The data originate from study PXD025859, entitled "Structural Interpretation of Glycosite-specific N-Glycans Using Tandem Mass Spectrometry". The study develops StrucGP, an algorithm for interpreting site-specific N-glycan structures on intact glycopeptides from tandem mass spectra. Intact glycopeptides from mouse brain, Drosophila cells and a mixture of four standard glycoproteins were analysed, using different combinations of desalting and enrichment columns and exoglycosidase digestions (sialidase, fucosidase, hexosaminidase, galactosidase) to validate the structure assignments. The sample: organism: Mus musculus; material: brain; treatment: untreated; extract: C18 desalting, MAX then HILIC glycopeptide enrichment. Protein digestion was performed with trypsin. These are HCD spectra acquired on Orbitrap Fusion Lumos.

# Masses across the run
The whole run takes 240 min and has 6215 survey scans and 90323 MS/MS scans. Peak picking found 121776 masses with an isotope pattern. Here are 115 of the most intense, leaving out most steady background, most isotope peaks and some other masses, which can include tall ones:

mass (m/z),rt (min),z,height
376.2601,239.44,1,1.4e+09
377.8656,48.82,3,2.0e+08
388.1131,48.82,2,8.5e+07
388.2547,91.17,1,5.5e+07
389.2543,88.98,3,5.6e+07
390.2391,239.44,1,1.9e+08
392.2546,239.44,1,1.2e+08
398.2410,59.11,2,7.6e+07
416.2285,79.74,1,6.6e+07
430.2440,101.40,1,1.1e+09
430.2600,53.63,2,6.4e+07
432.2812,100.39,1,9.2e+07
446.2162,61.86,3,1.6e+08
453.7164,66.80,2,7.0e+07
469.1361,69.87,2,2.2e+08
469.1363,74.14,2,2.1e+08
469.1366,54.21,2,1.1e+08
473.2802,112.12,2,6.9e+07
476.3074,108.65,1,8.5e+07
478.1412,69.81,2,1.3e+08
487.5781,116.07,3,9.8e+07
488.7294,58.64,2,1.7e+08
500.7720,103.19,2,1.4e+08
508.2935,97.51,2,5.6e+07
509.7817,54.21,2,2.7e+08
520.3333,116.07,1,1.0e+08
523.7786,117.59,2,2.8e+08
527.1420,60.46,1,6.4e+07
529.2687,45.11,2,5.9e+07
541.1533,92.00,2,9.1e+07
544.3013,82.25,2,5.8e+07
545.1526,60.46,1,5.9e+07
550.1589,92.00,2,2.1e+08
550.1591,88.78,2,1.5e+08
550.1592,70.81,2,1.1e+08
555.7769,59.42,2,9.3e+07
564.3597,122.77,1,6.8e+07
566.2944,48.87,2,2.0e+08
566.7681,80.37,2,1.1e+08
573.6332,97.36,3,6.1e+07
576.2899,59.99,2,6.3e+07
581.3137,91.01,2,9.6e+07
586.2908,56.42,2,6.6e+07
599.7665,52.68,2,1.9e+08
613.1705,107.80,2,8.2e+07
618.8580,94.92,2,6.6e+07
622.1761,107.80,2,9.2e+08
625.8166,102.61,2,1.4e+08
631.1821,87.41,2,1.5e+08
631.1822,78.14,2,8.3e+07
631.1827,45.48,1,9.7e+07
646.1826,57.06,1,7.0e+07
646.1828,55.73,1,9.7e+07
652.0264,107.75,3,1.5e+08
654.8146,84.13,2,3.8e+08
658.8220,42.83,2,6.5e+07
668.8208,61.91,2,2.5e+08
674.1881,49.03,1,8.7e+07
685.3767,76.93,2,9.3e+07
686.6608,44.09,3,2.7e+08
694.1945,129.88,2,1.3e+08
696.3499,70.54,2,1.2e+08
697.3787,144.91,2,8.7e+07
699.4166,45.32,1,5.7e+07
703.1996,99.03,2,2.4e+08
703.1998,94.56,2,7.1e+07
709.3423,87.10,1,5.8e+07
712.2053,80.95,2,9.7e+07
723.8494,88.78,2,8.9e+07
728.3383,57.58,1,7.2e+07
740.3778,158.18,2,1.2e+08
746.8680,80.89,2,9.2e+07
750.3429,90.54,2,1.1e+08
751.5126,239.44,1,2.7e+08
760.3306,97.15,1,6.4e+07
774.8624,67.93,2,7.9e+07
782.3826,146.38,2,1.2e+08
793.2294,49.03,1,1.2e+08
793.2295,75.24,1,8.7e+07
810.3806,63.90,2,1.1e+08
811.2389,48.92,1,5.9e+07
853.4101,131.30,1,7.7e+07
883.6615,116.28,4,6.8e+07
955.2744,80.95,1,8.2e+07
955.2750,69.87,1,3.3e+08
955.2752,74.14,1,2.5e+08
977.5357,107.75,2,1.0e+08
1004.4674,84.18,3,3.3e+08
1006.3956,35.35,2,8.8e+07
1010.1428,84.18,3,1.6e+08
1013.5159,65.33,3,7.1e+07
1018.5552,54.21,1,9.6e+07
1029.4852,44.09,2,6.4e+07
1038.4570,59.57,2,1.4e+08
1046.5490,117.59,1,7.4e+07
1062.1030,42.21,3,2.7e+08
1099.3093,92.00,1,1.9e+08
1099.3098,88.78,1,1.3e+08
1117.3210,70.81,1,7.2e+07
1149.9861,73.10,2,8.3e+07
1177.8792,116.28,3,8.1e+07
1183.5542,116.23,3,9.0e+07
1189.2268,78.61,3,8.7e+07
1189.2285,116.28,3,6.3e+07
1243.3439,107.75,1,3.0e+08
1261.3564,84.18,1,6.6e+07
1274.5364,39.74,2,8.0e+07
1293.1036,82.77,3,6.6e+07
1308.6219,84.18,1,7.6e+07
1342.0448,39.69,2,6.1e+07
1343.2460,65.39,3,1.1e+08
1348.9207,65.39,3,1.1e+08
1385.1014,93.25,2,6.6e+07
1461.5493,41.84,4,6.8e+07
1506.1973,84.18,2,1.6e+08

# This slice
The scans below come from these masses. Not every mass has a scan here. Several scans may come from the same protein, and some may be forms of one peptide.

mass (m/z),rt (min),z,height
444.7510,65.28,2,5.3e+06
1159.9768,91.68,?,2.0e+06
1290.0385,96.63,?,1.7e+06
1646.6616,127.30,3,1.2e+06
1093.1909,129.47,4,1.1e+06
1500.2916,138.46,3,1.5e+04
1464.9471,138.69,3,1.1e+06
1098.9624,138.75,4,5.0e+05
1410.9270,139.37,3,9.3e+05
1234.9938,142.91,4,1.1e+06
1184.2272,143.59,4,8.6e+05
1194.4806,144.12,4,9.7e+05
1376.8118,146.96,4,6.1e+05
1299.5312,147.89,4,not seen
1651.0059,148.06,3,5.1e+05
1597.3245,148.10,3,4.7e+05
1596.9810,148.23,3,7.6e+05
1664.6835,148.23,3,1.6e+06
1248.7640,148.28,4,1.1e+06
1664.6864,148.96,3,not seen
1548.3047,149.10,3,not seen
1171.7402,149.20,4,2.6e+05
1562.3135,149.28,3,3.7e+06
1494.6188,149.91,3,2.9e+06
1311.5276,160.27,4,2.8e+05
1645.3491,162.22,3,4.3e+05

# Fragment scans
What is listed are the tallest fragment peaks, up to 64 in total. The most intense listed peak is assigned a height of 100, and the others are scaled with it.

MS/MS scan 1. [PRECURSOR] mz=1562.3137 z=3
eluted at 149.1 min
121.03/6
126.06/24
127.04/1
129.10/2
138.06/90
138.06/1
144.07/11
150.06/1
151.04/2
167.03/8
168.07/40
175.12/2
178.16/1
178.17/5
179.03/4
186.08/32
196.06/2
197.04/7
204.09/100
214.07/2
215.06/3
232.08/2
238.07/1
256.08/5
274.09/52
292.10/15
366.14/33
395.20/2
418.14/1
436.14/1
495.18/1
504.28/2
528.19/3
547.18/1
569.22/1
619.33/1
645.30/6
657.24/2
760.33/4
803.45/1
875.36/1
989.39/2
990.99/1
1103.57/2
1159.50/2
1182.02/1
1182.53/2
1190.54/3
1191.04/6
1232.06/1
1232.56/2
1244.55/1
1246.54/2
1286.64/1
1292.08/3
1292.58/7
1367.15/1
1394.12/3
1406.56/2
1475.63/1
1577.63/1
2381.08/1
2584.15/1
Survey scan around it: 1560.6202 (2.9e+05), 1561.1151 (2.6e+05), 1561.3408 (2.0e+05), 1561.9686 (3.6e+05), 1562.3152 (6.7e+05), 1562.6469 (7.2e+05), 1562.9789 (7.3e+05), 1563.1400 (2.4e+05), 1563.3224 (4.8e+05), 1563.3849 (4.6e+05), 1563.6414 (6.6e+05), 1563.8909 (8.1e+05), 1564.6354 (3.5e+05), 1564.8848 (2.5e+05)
Peak identities:
138.06  HexNAc fragment
144.07  HexNAc fragment
168.07  HexNAc-2H2O
175.12  y1
186.08  HexNAc-H2O
204.09  HexNAc
366.14  HexHexNAc
395.20  y3
504.28  b4
528.19  Hex2HexNAc
645.30  y5
760.33  y6
803.45  b6
875.36  y7
989.39  y8
1159.50  y10
1190.54  Y0++
1191.04  Y0++ isotope
1246.54  y11
1292.08  Y1++
1292.58  Y1++ isotope
1406.56  y12
1577.63  y14
ID: FKLDWLGNC[Carbamidomethyl]SGLNDDSYGYR with an N-glycan of about 2305 Da, composition not settled
Posterior probability: 0.90
Protein: Sodium/potassium-transporting ATPase subunit beta-1 (Atp1b1, P14094)

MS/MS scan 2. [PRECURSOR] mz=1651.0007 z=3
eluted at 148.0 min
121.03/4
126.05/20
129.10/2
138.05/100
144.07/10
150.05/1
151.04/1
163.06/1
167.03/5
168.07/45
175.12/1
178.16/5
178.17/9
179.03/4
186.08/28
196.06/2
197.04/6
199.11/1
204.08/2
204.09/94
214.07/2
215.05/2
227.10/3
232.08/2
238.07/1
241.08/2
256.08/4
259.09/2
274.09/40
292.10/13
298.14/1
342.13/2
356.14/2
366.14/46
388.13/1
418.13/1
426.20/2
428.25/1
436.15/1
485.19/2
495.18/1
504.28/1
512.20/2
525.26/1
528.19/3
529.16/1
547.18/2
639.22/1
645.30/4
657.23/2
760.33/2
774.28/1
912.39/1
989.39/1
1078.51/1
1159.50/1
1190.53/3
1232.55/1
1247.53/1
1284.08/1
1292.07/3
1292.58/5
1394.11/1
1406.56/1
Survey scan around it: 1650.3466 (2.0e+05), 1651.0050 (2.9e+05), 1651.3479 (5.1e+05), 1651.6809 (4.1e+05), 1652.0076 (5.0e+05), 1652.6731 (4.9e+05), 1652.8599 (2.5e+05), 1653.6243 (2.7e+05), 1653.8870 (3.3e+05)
Peak identities:
138.05  HexNAc fragment
144.07  HexNAc fragment
168.07  HexNAc-2H2O
175.12  y1
186.08  HexNAc-H2O
204.09  HexNAc
274.09  NeuAc-H2O
292.10  NeuAc
366.14  HexHexNAc
504.28  b4
512.20  HexHexNAcFuc
528.19  Hex2HexNAc
645.30  y5
657.23  HexHexNAcNeuAc
760.33  y6
989.39  y8
1159.50  y10
1190.53  Y0++
1292.07  Y1++
1292.58  Y1++ isotope
1406.56  y12
ID: FKLDWLGNC[Carbamidomethyl]SGLNDDSYGYR carrying about 2571 Da of N-glycan of unsettled composition
Posterior probability: 0.90
Protein: Sodium/potassium-transporting ATPase subunit beta-1 (Atp1b1, P14094)

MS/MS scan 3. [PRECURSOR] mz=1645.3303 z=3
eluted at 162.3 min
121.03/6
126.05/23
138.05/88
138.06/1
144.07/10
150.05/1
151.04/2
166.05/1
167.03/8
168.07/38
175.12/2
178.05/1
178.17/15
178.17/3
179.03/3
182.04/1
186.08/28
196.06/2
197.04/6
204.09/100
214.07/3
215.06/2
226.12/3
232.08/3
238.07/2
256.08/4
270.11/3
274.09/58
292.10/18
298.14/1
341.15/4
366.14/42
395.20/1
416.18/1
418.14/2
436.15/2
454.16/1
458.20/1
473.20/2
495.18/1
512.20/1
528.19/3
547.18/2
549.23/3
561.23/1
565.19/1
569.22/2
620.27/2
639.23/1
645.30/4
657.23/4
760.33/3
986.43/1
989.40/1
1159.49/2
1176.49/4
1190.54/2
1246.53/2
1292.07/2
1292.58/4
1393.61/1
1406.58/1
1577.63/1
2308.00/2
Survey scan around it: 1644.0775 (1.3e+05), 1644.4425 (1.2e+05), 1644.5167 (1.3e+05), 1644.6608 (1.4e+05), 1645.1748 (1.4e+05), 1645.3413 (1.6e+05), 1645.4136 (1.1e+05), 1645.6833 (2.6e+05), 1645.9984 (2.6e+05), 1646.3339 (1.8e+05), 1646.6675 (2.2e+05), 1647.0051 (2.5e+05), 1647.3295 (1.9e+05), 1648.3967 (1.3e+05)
Peak identities:
138.05  HexNAc fragment
144.07  HexNAc fragment
168.07  HexNAc-2H2O
175.12  y1
186.08  HexNAc-H2O
204.09  HexNAc
274.09  NeuAc-H2O
292.10  NeuAc
366.14  HexHexNAc
395.20  y3
512.20  HexHexNAcFuc
528.19  Hex2HexNAc
645.30  y5
657.23  HexHexNAcNeuAc
760.33  y6
989.40  y8
1190.54  Y0++
1246.53  y11
1292.07  Y1++
1292.58  Y1++ isotope
1393.61  Y2++
1577.63  y14
ID: FKLDWLGN[Glycan:HexNAc5Hex5Fuc1NeuAc2]C[Carbamidomethyl]SGLNDDSYGYR
Posterior probability: 0.90
Protein: Sodium/potassium-transporting ATPase subunit beta-1 (Atp1b1, P14094)

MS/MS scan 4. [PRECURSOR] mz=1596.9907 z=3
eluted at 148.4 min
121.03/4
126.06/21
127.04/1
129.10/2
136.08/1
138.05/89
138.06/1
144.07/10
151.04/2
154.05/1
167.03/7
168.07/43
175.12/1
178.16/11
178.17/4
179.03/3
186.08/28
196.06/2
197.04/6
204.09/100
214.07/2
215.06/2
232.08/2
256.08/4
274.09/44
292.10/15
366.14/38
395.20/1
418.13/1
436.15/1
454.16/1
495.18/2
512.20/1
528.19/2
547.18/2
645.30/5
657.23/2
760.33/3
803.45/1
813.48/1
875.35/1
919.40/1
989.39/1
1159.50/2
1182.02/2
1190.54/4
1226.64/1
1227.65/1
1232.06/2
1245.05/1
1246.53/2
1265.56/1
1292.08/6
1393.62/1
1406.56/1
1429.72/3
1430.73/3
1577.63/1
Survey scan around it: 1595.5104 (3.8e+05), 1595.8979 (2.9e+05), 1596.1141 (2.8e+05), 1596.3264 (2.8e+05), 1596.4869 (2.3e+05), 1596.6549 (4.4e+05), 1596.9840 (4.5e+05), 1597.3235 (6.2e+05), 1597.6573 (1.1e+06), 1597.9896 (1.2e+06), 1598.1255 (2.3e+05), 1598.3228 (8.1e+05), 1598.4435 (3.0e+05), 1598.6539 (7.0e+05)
Peak identities:
136.08  Imm-Y
138.05  HexNAc fragment
144.07  HexNAc fragment
168.07  HexNAc-2H2O
175.12  y1
186.08  HexNAc-H2O
204.09  HexNAc
274.09  NeuAc-H2O
292.10  NeuAc
366.14  HexHexNAc
395.20  y3
512.20  HexHexNAcFuc
528.19  Hex2HexNAc
645.30  y5
657.23  HexHexNAcNeuAc
760.33  y6
803.45  b6
875.35  y7
989.39  y8
1159.50  y10
1190.54  Y0++
1246.53  y11
1292.08  Y1++
1393.62  Y2++
1406.56  y12
1577.63  y14
ID: FKLDWLGNC[Carbamidomethyl]SGLNDDSYGYR plus an N-glycan near 2409 Da; its composition is open
Posterior probability: 0.90
Protein: Sodium/potassium-transporting ATPase subunit beta-1 (Atp1b1, P14094)

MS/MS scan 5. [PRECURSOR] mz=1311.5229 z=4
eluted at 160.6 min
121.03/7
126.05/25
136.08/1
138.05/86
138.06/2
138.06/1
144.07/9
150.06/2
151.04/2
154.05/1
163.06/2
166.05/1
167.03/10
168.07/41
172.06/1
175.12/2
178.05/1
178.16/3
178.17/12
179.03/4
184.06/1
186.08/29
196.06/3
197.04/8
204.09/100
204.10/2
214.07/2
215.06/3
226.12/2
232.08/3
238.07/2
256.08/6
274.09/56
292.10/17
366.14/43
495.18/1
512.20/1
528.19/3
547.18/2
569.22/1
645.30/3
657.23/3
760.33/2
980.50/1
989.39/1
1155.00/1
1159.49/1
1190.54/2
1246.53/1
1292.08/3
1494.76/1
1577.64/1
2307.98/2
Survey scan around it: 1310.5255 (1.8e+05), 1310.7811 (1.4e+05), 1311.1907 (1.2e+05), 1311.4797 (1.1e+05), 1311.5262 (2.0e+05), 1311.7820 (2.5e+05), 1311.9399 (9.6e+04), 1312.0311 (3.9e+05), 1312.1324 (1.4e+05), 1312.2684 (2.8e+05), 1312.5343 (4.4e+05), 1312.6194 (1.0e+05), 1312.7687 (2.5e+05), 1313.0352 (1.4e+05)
Peak identities:
136.08  Imm-Y
138.05  HexNAc fragment
144.07  HexNAc fragment
168.07  HexNAc-2H2O
175.12  y1
186.08  HexNAc-H2O
204.09  HexNAc
274.09  NeuAc-H2O
292.10  NeuAc
366.14  HexHexNAc
512.20  HexHexNAcFuc
528.19  Hex2HexNAc
645.30  y5
657.23  HexHexNAcNeuAc
760.33  y6
989.39  y8
1159.49  y10
1190.54  Y0++
1246.53  y11
1292.08  Y1++
1577.64  y14
ID: FKLDWLGNC[Carbamidomethyl]SGLNDDSYGYR plus an N-glycan near 2862 Da; its composition is open, taking the precursor as the M+1 isotope peak
Posterior probability: 0.90
Protein: Sodium/potassium-transporting ATPase subunit beta-1 (Atp1b1, P14094)

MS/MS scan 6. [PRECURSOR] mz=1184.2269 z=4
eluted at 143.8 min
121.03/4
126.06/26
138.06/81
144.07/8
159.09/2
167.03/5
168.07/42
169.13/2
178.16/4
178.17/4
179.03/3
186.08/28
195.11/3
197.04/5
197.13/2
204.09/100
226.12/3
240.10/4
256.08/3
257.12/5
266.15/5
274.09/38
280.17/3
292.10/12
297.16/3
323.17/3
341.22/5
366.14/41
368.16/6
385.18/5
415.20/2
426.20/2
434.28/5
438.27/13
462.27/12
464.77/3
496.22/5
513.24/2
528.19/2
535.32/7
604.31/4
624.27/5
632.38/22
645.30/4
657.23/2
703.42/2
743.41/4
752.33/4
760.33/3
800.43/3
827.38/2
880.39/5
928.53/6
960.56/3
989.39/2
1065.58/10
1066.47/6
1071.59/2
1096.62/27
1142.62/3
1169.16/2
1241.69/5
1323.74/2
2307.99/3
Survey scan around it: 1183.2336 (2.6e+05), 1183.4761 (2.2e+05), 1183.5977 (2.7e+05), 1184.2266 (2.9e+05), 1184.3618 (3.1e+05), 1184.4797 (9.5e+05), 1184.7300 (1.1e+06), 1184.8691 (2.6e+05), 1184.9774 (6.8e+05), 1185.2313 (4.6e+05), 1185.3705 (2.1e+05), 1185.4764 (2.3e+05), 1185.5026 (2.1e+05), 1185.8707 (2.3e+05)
Peak identities: none
ID: not identified

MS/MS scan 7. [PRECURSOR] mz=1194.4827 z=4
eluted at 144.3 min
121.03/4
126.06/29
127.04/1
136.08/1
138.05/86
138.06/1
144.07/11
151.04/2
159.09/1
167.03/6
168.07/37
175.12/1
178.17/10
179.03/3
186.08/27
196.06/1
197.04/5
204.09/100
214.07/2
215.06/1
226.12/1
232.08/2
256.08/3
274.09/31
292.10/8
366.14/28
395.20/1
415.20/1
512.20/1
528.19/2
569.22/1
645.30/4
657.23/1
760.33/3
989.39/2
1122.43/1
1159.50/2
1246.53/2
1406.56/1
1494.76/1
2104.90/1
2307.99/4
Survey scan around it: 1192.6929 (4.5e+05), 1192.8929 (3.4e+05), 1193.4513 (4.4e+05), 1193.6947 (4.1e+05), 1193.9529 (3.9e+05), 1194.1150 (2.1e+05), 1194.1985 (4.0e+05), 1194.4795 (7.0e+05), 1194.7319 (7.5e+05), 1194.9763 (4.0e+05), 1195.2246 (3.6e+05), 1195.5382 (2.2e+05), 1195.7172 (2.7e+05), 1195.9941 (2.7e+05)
Peak identities:
136.08  Imm-Y
138.05  HexNAc fragment
144.07  HexNAc fragment
159.09  Imm-W
168.07  HexNAc-2H2O
175.12  y1
186.08  HexNAc-H2O
204.09  HexNAc
274.09  NeuAc-H2O
292.10  NeuAc
366.14  HexHexNAc
395.20  y3
415.20  b3
512.20  HexHexNAcFuc
528.19  Hex2HexNAc
645.30  y5
657.23  HexHexNAcNeuAc
760.33  y6
989.39  y8
1159.50  y10
1246.53  y11
1406.56  y12
2104.90  Y0
2307.99  Y1
ID: LDWLGN[Glycan:HexNAc7Hex5Fuc1NeuAc1]C[Carbamidomethyl]SGLNDDSYGYR at M+1
Posterior probability: 0.90
Protein: Sodium/potassium-transporting ATPase subunit beta-1 (Atp1b1, P14094)

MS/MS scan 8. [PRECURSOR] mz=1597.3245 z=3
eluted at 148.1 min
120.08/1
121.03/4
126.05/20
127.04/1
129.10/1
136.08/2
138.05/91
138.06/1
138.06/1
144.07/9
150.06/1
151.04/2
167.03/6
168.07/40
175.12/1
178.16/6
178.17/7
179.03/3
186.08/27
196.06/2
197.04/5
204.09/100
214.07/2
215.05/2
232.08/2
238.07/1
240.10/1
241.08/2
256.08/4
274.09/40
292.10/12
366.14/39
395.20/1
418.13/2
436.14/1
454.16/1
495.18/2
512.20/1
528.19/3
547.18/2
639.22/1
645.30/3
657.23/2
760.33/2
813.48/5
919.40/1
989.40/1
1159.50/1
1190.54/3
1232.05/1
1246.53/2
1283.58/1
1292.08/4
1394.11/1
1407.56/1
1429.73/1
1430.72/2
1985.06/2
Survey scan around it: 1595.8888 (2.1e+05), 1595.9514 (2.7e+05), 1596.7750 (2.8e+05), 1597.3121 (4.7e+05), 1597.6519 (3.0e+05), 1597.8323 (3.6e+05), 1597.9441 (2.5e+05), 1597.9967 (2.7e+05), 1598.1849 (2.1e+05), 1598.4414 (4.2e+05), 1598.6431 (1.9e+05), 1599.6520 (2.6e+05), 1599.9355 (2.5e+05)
Peak identities:
120.08  Imm-F
136.08  Imm-Y
138.05  HexNAc fragment
144.07  HexNAc fragment
168.07  HexNAc-2H2O
175.12  y1
186.08  HexNAc-H2O
204.09  HexNAc
274.09  NeuAc-H2O
292.10  NeuAc
366.14  HexHexNAc
395.20  y3
512.20  HexHexNAcFuc
528.19  Hex2HexNAc
645.30  y5
657.23  HexHexNAcNeuAc
760.33  y6
989.40  y8
1159.50  y10
1190.54  Y0++
1246.53  y11
1292.08  Y1++
ID: FKLDWLGNC[Carbamidomethyl]SGLNDDSYGYR plus an N-glycan near 2409 Da; its composition is open, taking the precursor as the M+1 isotope peak
Posterior probability: 0.90
Protein: Sodium/potassium-transporting ATPase subunit beta-1 (Atp1b1, P14094)

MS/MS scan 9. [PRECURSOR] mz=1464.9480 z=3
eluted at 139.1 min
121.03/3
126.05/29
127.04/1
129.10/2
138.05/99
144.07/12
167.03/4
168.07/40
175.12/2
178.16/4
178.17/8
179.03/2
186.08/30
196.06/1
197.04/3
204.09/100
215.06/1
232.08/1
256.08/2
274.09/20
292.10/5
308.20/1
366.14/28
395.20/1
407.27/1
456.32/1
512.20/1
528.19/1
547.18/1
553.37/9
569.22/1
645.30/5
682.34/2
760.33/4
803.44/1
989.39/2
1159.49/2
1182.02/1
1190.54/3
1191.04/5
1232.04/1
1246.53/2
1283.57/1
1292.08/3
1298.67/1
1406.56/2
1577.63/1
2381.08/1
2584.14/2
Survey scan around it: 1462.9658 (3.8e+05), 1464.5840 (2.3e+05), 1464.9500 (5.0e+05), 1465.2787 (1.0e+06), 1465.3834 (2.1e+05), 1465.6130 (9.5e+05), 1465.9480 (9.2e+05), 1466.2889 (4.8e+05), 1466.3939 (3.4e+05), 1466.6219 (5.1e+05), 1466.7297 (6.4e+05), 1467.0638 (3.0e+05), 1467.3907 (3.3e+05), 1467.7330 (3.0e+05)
Peak identities:
138.05  HexNAc fragment
144.07  HexNAc fragment
168.07  HexNAc-2H2O
175.12  y1
186.08  HexNAc-H2O
204.09  HexNAc
366.14  HexHexNAc
395.20  y3
512.20  HexHexNAcFuc
528.19  Hex2HexNAc
645.30  y5
760.33  y6
803.44  b6
989.39  y8
1159.49  y10
1190.54  Y0++
1191.04  Y0++ isotope
1246.53  y11
1292.08  Y1++
1406.56  y12
1577.63  y14
ID: FKLDWLGNC[Carbamidomethyl]SGLNDDSYGYR carrying about 2013 Da of N-glycan of unsettled composition
Posterior probability: 0.90
Protein: Sodium/potassium-transporting ATPase subunit beta-1 (Atp1b1, P14094)

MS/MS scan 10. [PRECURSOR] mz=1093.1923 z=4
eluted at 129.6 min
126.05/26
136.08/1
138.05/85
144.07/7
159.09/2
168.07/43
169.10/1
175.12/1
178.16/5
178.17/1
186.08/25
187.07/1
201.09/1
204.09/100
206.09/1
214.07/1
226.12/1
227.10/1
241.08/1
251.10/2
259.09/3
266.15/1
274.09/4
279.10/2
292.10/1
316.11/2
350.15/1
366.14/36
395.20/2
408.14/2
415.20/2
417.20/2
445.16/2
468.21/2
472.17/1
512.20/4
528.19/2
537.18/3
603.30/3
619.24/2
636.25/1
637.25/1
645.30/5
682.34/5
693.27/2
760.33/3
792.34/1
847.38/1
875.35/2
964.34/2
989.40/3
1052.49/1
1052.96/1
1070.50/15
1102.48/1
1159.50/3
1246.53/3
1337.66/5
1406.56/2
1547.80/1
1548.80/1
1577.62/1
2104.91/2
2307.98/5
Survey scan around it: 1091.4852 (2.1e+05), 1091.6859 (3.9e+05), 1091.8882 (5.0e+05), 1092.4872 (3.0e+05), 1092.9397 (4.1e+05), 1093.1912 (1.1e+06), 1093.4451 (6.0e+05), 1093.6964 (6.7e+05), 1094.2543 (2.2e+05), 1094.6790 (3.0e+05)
Peak identities:
136.08  Imm-Y
138.05  HexNAc fragment
144.07  HexNAc fragment
159.09  Imm-W
168.07  HexNAc-2H2O
175.12  y1
186.08  HexNAc-H2O
204.09  HexNAc
251.10  internal-SY
274.09  NeuAc-H2O
292.10  NeuAc
366.14  HexHexNAc
395.20  y3
415.20  b3
512.20  HexHexNAcFuc
528.19  Hex2HexNAc
645.30  y5
760.33  y6
875.35  y7
989.40  y8
1052.96  Y0++
1102.48  y9
1159.50  y10
1246.53  y11
1406.56  y12
1577.62  y14
2104.91  Y0
2307.98  Y1
ID: LDWLGN[Glycan:HexNAc5Hex5Fuc1NeuAc1]C[Carbamidomethyl]SGLNDDSYGYR at M+2
Posterior probability: 0.90
Protein: Sodium/potassium-transporting ATPase subunit beta-1 (Atp1b1, P14094)

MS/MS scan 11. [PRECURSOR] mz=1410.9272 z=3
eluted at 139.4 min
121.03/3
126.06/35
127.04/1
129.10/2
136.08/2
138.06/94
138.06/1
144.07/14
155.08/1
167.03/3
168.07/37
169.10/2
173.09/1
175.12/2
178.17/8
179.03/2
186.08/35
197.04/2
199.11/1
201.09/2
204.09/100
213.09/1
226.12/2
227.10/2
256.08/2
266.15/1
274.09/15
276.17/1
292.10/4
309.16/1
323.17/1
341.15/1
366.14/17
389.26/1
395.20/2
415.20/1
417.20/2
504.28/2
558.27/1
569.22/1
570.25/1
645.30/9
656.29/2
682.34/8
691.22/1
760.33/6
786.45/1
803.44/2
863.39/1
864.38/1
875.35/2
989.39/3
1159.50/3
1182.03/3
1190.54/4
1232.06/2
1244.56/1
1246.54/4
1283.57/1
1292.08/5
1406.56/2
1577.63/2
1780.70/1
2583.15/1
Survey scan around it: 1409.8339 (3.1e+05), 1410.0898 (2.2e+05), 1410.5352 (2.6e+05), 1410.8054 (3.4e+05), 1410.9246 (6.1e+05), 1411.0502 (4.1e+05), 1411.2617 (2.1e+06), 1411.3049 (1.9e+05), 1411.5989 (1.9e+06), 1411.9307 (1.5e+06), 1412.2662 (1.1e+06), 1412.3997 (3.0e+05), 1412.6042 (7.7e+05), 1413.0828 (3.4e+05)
Peak identities:
136.08  Imm-Y
138.06  HexNAc fragment
144.07  HexNAc fragment
168.07  HexNAc-2H2O
175.12  y1
186.08  HexNAc-H2O
204.09  HexNAc
276.17  b2
366.14  HexHexNAc
389.26  b3
395.20  y3
415.20  internal-LDW
504.28  b4
558.27  y4
645.30  y5
760.33  y6
803.44  b6
875.35  y7
989.39  y8
1159.50  y10
1190.54  Y0++
1246.54  y11
1292.08  Y1++
1406.56  y12
1577.63  y14
2583.15  Y1
ID: FKLDWLGNC[Carbamidomethyl]SGLNDDSYGYR, glycosylated (about 1851 Da of glycan, composition uncertain)
Posterior probability: 0.90
Protein: Sodium/potassium-transporting ATPase subunit beta-1 (Atp1b1, P14094)

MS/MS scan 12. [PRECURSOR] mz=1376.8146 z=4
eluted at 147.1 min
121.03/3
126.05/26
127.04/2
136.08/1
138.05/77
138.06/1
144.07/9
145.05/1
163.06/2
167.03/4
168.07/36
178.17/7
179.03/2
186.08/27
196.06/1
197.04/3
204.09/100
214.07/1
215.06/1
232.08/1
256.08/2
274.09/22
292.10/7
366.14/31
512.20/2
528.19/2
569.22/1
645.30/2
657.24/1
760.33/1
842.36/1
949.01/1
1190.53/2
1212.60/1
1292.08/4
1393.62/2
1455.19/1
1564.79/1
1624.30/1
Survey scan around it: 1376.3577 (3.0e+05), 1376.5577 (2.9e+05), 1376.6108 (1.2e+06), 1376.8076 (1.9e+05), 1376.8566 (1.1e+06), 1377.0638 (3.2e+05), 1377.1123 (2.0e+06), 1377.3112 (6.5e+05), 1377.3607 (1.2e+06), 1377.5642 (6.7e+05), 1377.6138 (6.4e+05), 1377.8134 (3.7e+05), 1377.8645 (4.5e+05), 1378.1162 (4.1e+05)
Peak identities: none
ID: no confident match

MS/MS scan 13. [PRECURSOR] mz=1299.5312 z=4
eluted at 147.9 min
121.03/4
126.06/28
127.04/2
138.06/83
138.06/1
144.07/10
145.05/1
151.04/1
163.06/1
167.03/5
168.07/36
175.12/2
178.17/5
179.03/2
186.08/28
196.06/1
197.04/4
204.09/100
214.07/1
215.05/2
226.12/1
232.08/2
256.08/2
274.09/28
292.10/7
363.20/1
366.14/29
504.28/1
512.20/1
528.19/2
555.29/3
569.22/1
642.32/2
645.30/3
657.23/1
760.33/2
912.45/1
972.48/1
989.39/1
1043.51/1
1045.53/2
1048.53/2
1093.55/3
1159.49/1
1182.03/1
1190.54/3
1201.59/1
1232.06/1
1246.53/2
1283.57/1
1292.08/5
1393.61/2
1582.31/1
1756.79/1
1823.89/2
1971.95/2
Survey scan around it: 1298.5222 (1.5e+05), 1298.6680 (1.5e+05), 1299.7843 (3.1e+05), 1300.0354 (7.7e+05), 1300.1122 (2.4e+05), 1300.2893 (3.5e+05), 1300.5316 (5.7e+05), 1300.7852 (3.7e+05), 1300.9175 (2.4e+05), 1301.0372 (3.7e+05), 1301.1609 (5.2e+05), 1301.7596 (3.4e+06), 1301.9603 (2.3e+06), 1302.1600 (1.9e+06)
Peak identities:
138.06  HexNAc fragment
144.07  HexNAc fragment
168.07  HexNAc-2H2O
175.12  y1
186.08  HexNAc-H2O
204.09  HexNAc
274.09  NeuAc-H2O
292.10  NeuAc
366.14  HexHexNAc
504.28  b4
512.20  HexHexNAcFuc
528.19  Hex2HexNAc
645.30  y5
657.23  HexHexNAcNeuAc
760.33  y6
989.39  y8
1159.49  y10
1190.54  Y0++
1246.53  y11
1292.08  Y1++
1393.61  Y2++
ID: FKLDWLGNC[Carbamidomethyl]SGLNDDSYGYR, glycosylated (about 2815 Da of glycan, composition uncertain)
Posterior probability: 0.90
Protein: Sodium/potassium-transporting ATPase subunit beta-1 (Atp1b1, P14094)

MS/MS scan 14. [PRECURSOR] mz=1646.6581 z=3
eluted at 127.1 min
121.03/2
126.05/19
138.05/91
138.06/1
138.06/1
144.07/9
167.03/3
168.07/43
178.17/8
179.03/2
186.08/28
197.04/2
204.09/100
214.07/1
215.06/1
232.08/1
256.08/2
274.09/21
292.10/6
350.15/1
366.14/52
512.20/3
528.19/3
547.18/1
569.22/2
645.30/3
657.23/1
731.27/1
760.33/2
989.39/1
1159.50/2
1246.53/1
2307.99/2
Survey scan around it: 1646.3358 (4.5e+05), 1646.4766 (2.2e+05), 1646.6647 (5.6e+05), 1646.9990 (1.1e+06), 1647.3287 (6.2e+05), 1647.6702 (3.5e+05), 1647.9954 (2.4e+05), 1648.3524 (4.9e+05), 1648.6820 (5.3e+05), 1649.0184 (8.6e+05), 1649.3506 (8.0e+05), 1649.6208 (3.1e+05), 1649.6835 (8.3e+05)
Peak identities: none
ID: none found

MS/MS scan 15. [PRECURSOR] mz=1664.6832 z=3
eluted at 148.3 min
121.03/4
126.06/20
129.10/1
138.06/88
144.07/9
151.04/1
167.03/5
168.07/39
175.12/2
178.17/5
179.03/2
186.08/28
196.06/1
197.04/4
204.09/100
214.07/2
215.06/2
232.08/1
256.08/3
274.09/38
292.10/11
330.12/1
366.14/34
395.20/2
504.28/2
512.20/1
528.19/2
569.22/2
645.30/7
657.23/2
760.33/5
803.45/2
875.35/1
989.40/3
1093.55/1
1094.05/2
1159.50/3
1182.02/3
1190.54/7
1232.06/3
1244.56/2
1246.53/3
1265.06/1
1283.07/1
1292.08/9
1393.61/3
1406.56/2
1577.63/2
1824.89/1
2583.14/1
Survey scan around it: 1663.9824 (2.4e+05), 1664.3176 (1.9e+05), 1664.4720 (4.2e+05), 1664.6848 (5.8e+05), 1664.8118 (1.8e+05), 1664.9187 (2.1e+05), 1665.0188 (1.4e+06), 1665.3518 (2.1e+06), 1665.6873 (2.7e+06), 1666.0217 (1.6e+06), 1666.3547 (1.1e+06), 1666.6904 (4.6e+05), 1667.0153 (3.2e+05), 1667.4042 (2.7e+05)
Peak identities:
138.06  HexNAc fragment
144.07  HexNAc fragment
168.07  HexNAc-2H2O
175.12  y1
186.08  HexNAc-H2O
204.09  HexNAc
274.09  NeuAc-H2O
292.10  NeuAc
366.14  HexHexNAc
395.20  y3
504.28  b4
512.20  HexHexNAcFuc
528.19  Hex2HexNAc
645.30  y5
657.23  HexHexNAcNeuAc
760.33  y6
803.45  b6
875.35  y7
989.40  y8
1159.50  y10
1190.54  Y0++
1246.53  y11
1292.08  Y1++
1393.61  Y2++
1406.56  y12
1577.63  y14
2583.14  Y1
ID: FKLDWLGNC[Carbamidomethyl]SGLNDDSYGYR plus an N-glycan near 2612 Da; its composition is open
Posterior probability: 0.90
Protein: Sodium/potassium-transporting ATPase subunit beta-1 (Atp1b1, P14094)

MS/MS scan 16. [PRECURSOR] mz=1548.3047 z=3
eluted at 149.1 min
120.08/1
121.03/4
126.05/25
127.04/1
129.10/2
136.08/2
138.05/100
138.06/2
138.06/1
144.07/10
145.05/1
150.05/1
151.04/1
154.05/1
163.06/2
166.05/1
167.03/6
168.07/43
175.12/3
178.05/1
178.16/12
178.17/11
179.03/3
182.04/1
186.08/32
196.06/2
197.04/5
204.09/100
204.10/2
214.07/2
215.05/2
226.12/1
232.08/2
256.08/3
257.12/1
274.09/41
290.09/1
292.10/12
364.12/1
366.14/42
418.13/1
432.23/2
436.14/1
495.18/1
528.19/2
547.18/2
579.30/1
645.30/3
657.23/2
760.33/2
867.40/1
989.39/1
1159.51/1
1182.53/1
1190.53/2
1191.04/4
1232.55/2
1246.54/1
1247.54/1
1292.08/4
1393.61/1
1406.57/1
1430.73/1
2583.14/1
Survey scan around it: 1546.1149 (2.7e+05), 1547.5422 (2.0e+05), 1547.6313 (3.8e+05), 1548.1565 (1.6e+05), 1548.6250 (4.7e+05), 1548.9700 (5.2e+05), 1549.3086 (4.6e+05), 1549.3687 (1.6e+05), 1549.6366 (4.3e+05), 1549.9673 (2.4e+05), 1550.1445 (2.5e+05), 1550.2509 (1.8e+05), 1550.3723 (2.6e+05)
Peak identities:
120.08  Imm-F
136.08  Imm-Y
138.05  HexNAc fragment
144.07  HexNAc fragment
168.07  HexNAc-2H2O
175.12  y1
186.08  HexNAc-H2O
204.09  HexNAc
274.09  NeuAc-H2O
292.10  NeuAc
366.14  HexHexNAc
528.19  Hex2HexNAc
645.30  y5
657.23  HexHexNAcNeuAc
760.33  y6
989.39  y8
1159.51  y10
1190.53  Y0++
1191.04  Y0++ isotope
1246.54  y11
1247.54  y11 isotope
1292.08  Y1++
1393.61  Y2++
1406.57  y12
2583.14  Y1
ID: FKLDWLGNC[Carbamidomethyl]SGLNDDSYGYR, glycosylated (about 2263 Da of glycan, composition uncertain)
Posterior probability: 0.90
Protein: Sodium/potassium-transporting ATPase subunit beta-1 (Atp1b1, P14094)

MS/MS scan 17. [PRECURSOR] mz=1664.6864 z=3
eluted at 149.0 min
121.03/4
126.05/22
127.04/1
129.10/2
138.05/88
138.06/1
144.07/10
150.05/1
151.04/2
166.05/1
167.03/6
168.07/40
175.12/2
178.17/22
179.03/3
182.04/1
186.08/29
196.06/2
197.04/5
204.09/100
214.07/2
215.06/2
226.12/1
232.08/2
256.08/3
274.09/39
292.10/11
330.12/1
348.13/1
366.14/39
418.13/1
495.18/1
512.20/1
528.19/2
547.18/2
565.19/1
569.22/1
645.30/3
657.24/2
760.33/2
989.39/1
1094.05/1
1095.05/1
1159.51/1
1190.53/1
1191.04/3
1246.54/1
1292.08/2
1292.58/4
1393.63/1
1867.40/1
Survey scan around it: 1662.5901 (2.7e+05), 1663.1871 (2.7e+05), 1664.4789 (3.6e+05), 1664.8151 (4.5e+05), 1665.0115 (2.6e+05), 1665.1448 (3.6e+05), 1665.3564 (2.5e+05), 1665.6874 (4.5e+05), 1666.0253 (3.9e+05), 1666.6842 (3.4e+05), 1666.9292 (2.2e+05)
Peak identities:
138.05  HexNAc fragment
144.07  HexNAc fragment
168.07  HexNAc-2H2O
175.12  y1
186.08  HexNAc-H2O
204.09  HexNAc
274.09  NeuAc-H2O
292.10  NeuAc
366.14  HexHexNAc
512.20  HexHexNAcFuc
528.19  Hex2HexNAc
645.30  y5
657.24  HexHexNAcNeuAc
760.33  y6
989.39  y8
1159.51  y10
1190.53  Y0++
1191.04  Y0++ isotope
1246.54  y11
1292.08  Y1++
1292.58  Y1++ isotope
1393.63  Y2++
ID: FKLDWLGNC[Carbamidomethyl]SGLNDDSYGYR, glycosylated (about 2612 Da of glycan, composition uncertain)
Posterior probability: 0.90
Protein: Sodium/potassium-transporting ATPase subunit beta-1 (Atp1b1, P14094)

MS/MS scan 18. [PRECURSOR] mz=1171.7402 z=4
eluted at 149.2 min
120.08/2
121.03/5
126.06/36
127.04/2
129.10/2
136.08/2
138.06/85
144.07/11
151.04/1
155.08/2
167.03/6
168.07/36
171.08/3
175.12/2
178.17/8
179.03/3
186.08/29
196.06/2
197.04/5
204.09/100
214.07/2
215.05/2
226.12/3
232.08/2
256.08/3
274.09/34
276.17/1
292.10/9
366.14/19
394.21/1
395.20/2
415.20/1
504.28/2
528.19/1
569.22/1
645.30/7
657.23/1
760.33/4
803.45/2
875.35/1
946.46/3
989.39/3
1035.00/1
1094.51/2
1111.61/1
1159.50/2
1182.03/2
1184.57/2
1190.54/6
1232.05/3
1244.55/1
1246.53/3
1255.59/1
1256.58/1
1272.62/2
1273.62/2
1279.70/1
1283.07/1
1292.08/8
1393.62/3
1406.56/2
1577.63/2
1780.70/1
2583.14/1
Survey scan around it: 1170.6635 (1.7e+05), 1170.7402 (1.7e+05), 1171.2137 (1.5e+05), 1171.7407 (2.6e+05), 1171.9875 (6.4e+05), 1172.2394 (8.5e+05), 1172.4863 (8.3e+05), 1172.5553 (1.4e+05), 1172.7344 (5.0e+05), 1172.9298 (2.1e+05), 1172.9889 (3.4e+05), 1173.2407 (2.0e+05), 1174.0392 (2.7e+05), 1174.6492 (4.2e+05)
Peak identities:
120.08  Imm-F
136.08  Imm-Y
138.06  HexNAc fragment
144.07  HexNAc fragment
168.07  HexNAc-2H2O
175.12  y1
186.08  HexNAc-H2O
204.09  HexNAc
274.09  NeuAc-H2O
276.17  b2
292.10  NeuAc
366.14  HexHexNAc
395.20  y3
415.20  internal-LDW
504.28  b4
528.19  Hex2HexNAc
645.30  y5
657.23  HexHexNAcNeuAc
760.33  y6
803.45  b6
875.35  y7
989.39  y8
1159.50  y10
1190.54  Y0++
1246.53  y11
1292.08  Y1++
1393.62  Y2++
1406.56  y12
1577.63  y14
2583.14  Y1
ID: FKLDWLGNC[Carbamidomethyl]SGLNDDSYGYR, glycosylated (about 2304 Da of glycan, composition uncertain)
Posterior probability: 0.90
Protein: Sodium/potassium-transporting ATPase subunit beta-1 (Atp1b1, P14094)

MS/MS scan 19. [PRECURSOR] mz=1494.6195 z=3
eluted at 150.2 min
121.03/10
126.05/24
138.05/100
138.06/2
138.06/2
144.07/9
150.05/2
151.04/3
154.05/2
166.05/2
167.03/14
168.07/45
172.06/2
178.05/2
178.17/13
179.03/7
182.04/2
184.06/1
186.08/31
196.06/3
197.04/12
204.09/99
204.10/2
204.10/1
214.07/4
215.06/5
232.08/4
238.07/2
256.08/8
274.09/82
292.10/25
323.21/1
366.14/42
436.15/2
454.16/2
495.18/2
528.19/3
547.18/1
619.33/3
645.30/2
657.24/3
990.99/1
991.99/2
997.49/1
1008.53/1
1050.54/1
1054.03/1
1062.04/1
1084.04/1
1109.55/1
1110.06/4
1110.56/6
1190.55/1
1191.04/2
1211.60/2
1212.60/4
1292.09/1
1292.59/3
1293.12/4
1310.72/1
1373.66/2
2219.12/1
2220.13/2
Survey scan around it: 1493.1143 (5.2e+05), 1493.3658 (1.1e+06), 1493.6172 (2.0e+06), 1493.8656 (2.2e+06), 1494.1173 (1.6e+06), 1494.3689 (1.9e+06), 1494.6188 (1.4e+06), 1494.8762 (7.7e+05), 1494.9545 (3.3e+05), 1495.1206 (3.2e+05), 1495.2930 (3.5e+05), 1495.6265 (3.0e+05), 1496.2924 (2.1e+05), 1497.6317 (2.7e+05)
Peak identities: none
ID: no peptide assigned

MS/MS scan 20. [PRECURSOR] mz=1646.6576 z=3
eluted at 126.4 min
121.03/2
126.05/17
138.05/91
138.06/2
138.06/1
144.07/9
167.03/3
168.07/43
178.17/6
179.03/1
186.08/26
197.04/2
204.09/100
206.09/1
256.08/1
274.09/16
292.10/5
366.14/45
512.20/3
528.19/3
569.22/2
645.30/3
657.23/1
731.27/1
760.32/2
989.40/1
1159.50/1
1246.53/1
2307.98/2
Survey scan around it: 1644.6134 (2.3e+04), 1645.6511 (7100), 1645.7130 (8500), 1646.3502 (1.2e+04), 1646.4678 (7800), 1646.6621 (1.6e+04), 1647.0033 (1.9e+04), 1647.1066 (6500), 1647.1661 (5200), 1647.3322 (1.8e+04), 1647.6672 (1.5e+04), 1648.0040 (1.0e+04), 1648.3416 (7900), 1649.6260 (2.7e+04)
Peak identities: none
ID: unknown

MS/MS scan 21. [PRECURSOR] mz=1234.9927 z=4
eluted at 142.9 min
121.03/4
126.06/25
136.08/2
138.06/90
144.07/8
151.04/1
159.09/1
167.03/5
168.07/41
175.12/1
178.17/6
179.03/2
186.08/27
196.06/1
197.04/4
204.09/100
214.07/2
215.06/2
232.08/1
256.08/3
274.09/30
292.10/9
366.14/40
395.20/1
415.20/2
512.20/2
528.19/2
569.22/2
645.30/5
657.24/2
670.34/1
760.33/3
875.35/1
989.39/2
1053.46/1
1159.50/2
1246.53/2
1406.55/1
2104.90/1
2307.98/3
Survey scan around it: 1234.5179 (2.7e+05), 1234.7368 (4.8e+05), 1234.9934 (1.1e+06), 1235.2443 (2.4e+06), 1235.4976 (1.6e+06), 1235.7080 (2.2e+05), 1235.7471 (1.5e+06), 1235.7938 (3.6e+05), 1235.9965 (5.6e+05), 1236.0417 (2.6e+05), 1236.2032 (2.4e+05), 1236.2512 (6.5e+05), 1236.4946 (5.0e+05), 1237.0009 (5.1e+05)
Peak identities:
136.08  Imm-Y
138.06  HexNAc fragment
144.07  HexNAc fragment
159.09  Imm-W
168.07  HexNAc-2H2O
175.12  y1
186.08  HexNAc-H2O
204.09  HexNAc
274.09  NeuAc-H2O
292.10  NeuAc
366.14  HexHexNAc
395.20  y3
415.20  b3
512.20  HexHexNAcFuc
528.19  Hex2HexNAc
645.30  y5
657.24  HexHexNAcNeuAc
760.33  y6
875.35  y7
989.39  y8
1159.50  y10
1246.53  y11
1406.55  y12
2104.90  Y0
2307.98  Y1
ID: LDWLGN[Glycan:HexNAc7Hex6Fuc1NeuAc1]C[Carbamidomethyl]SGLNDDSYGYR at M+1
Posterior probability: 0.90
Protein: Sodium/potassium-transporting ATPase subunit beta-1 (Atp1b1, P14094)

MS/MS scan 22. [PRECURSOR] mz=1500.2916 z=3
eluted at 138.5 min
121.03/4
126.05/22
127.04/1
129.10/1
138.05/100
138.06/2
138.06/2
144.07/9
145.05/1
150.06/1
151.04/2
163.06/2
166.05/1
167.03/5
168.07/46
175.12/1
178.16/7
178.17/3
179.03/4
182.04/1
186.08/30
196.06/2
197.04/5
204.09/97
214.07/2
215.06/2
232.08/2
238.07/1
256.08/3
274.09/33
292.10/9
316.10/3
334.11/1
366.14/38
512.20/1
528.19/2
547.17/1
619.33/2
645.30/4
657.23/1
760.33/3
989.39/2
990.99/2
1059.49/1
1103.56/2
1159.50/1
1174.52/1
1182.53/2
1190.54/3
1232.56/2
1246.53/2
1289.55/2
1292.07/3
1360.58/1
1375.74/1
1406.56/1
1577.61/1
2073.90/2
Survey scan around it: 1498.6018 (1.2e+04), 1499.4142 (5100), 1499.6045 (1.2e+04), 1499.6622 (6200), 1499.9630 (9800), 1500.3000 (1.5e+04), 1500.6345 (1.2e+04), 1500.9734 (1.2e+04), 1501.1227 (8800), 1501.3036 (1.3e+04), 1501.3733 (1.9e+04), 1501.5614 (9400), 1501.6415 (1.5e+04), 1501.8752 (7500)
Peak identities:
138.05  HexNAc fragment
144.07  HexNAc fragment
168.07  HexNAc-2H2O
175.12  y1
186.08  HexNAc-H2O
204.09  HexNAc
366.14  HexHexNAc
512.20  HexHexNAcFuc
528.19  Hex2HexNAc
645.30  y5
760.33  y6
989.39  y8
1159.50  y10
1190.54  Y0++
1246.53  y11
1292.07  Y1++
1406.56  y12
1577.61  y14
ID: FKLDWLGNC[Carbamidomethyl]SGLNDDSYGYR, glycosylated (about 2118 Da of glycan, composition uncertain), taking the precursor as the M+1 isotope peak
Posterior probability: 0.90
Protein: Sodium/potassium-transporting ATPase subunit beta-1 (Atp1b1, P14094)

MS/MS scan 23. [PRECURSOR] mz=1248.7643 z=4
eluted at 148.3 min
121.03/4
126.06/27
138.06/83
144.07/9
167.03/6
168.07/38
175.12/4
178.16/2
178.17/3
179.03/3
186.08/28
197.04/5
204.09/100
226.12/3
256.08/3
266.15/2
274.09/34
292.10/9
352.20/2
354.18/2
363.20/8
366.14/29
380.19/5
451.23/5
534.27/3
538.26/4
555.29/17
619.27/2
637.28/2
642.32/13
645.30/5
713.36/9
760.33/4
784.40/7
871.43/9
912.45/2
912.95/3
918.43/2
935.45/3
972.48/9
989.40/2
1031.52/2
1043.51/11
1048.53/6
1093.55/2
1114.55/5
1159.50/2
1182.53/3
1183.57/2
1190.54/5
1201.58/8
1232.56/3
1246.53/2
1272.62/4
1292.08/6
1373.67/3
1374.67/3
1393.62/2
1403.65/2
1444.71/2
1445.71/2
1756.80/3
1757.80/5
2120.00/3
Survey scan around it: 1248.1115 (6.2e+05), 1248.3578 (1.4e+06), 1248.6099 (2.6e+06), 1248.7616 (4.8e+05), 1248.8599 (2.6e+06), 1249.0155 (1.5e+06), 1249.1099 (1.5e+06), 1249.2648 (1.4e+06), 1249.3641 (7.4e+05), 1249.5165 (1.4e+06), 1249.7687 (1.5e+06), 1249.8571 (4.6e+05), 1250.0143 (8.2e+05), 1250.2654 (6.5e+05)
Peak identities:
138.06  HexNAc fragment
144.07  HexNAc fragment
168.07  HexNAc-2H2O
175.12  y1
186.08  HexNAc-H2O
204.09  HexNAc
274.09  NeuAc-H2O
292.10  NeuAc
366.14  HexHexNAc
645.30  y5
760.33  y6
989.40  y8
1159.50  y10
1190.54  Y0++
1246.53  y11
1292.08  Y1++
1373.67  b12-H2O
1374.67  b12-H2O isotope
1393.62  Y2++
ID: FKLDWLGNC[Carbamidomethyl]SGLNDDSYGYR plus an N-glycan near 2612 Da; its composition is open
Posterior probability: 0.90
Protein: Sodium/potassium-transporting ATPase subunit beta-1 (Atp1b1, P14094)

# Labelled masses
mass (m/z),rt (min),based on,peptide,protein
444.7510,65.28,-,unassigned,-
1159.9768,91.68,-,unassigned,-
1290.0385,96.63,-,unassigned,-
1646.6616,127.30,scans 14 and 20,unassigned,-
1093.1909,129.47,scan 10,LDWLGN[Glycan:HexNAc5Hex5Fuc1NeuAc1]C[Carbamidomethyl]SGLNDDSYGYR at M+2,Atp1b1
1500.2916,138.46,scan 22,"FKLDWLGNC[Carbamidomethyl]SGLNDDSYGYR plus an N-glycan near 2118 Da; its composition is open, taking the precursor as the M+1 isotope peak",Atp1b1
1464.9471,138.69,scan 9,FKLDWLGNC[Carbamidomethyl]SGLNDDSYGYR carrying about 2013 Da of N-glycan of unsettled composition,Atp1b1
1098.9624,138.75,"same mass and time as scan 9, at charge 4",FKLDWLGNC[Carbamidomethyl]SGLNDDSYGYR carrying about 2013 Da of N-glycan of unsettled composition,Atp1b1
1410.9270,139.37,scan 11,"FKLDWLGNC[Carbamidomethyl]SGLNDDSYGYR, glycosylated (about 1851 Da of glycan, composition uncertain)",Atp1b1
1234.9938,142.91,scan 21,LDWLGN[Glycan:HexNAc7Hex6Fuc1NeuAc1]C[Carbamidomethyl]SGLNDDSYGYR at M+1,Atp1b1
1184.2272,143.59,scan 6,unassigned,-
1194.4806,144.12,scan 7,LDWLGN[Glycan:HexNAc7Hex5Fuc1NeuAc1]C[Carbamidomethyl]SGLNDDSYGYR at M+1,Atp1b1
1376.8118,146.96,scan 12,unassigned,-
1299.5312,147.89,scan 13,"FKLDWLGNC[Carbamidomethyl]SGLNDDSYGYR, glycosylated (about 2815 Da of glycan, composition uncertain)",Atp1b1
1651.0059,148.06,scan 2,"FKLDWLGNC[Carbamidomethyl]SGLNDDSYGYR with an N-glycan of about 2571 Da, composition not settled",Atp1b1
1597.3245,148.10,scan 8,"FKLDWLGNC[Carbamidomethyl]SGLNDDSYGYR carrying about 2409 Da of N-glycan of unsettled composition, taking the precursor as the M+1 isotope peak",Atp1b1
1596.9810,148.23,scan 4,"FKLDWLGNC[Carbamidomethyl]SGLNDDSYGYR with an N-glycan of about 2409 Da, composition not settled",Atp1b1
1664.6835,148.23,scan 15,FKLDWLGNC[Carbamidomethyl]SGLNDDSYGYR plus an N-glycan near 2612 Da; its composition is open,Atp1b1
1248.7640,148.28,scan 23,"FKLDWLGNC[Carbamidomethyl]SGLNDDSYGYR with an N-glycan of about 2612 Da, composition not settled",Atp1b1
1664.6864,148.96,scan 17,FKLDWLGNC[Carbamidomethyl]SGLNDDSYGYR plus an N-glycan near 2612 Da; its composition is open,Atp1b1
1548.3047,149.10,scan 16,FKLDWLGNC[Carbamidomethyl]SGLNDDSYGYR carrying about 2263 Da of N-glycan of unsettled composition,Atp1b1
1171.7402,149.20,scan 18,FKLDWLGNC[Carbamidomethyl]SGLNDDSYGYR plus an N-glycan near 2304 Da; its composition is open,Atp1b1
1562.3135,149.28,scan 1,FKLDWLGNC[Carbamidomethyl]SGLNDDSYGYR carrying about 2305 Da of N-glycan of unsettled composition,Atp1b1
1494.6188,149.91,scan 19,unassigned,-
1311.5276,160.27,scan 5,"FKLDWLGNC[Carbamidomethyl]SGLNDDSYGYR plus an N-glycan near 2862 Da; its composition is open, taking the precursor as the M+1 isotope peak",Atp1b1
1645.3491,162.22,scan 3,FKLDWLGN[Glycan:HexNAc5Hex5Fuc1NeuAc2]C[Carbamidomethyl]SGLNDDSYGYR,Atp1b1

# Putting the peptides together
- Scans 1, 2, 3, 4, 5, 7, 8, 9, 10, 11, 13, 15, 16, 17, 18, 21, 22 and 23: 2 peptides of Sodium/potassium-transporting ATPase subunit beta-1 (Atp1b1, P14094). These scans cover residues 151-170 of its 304 residues.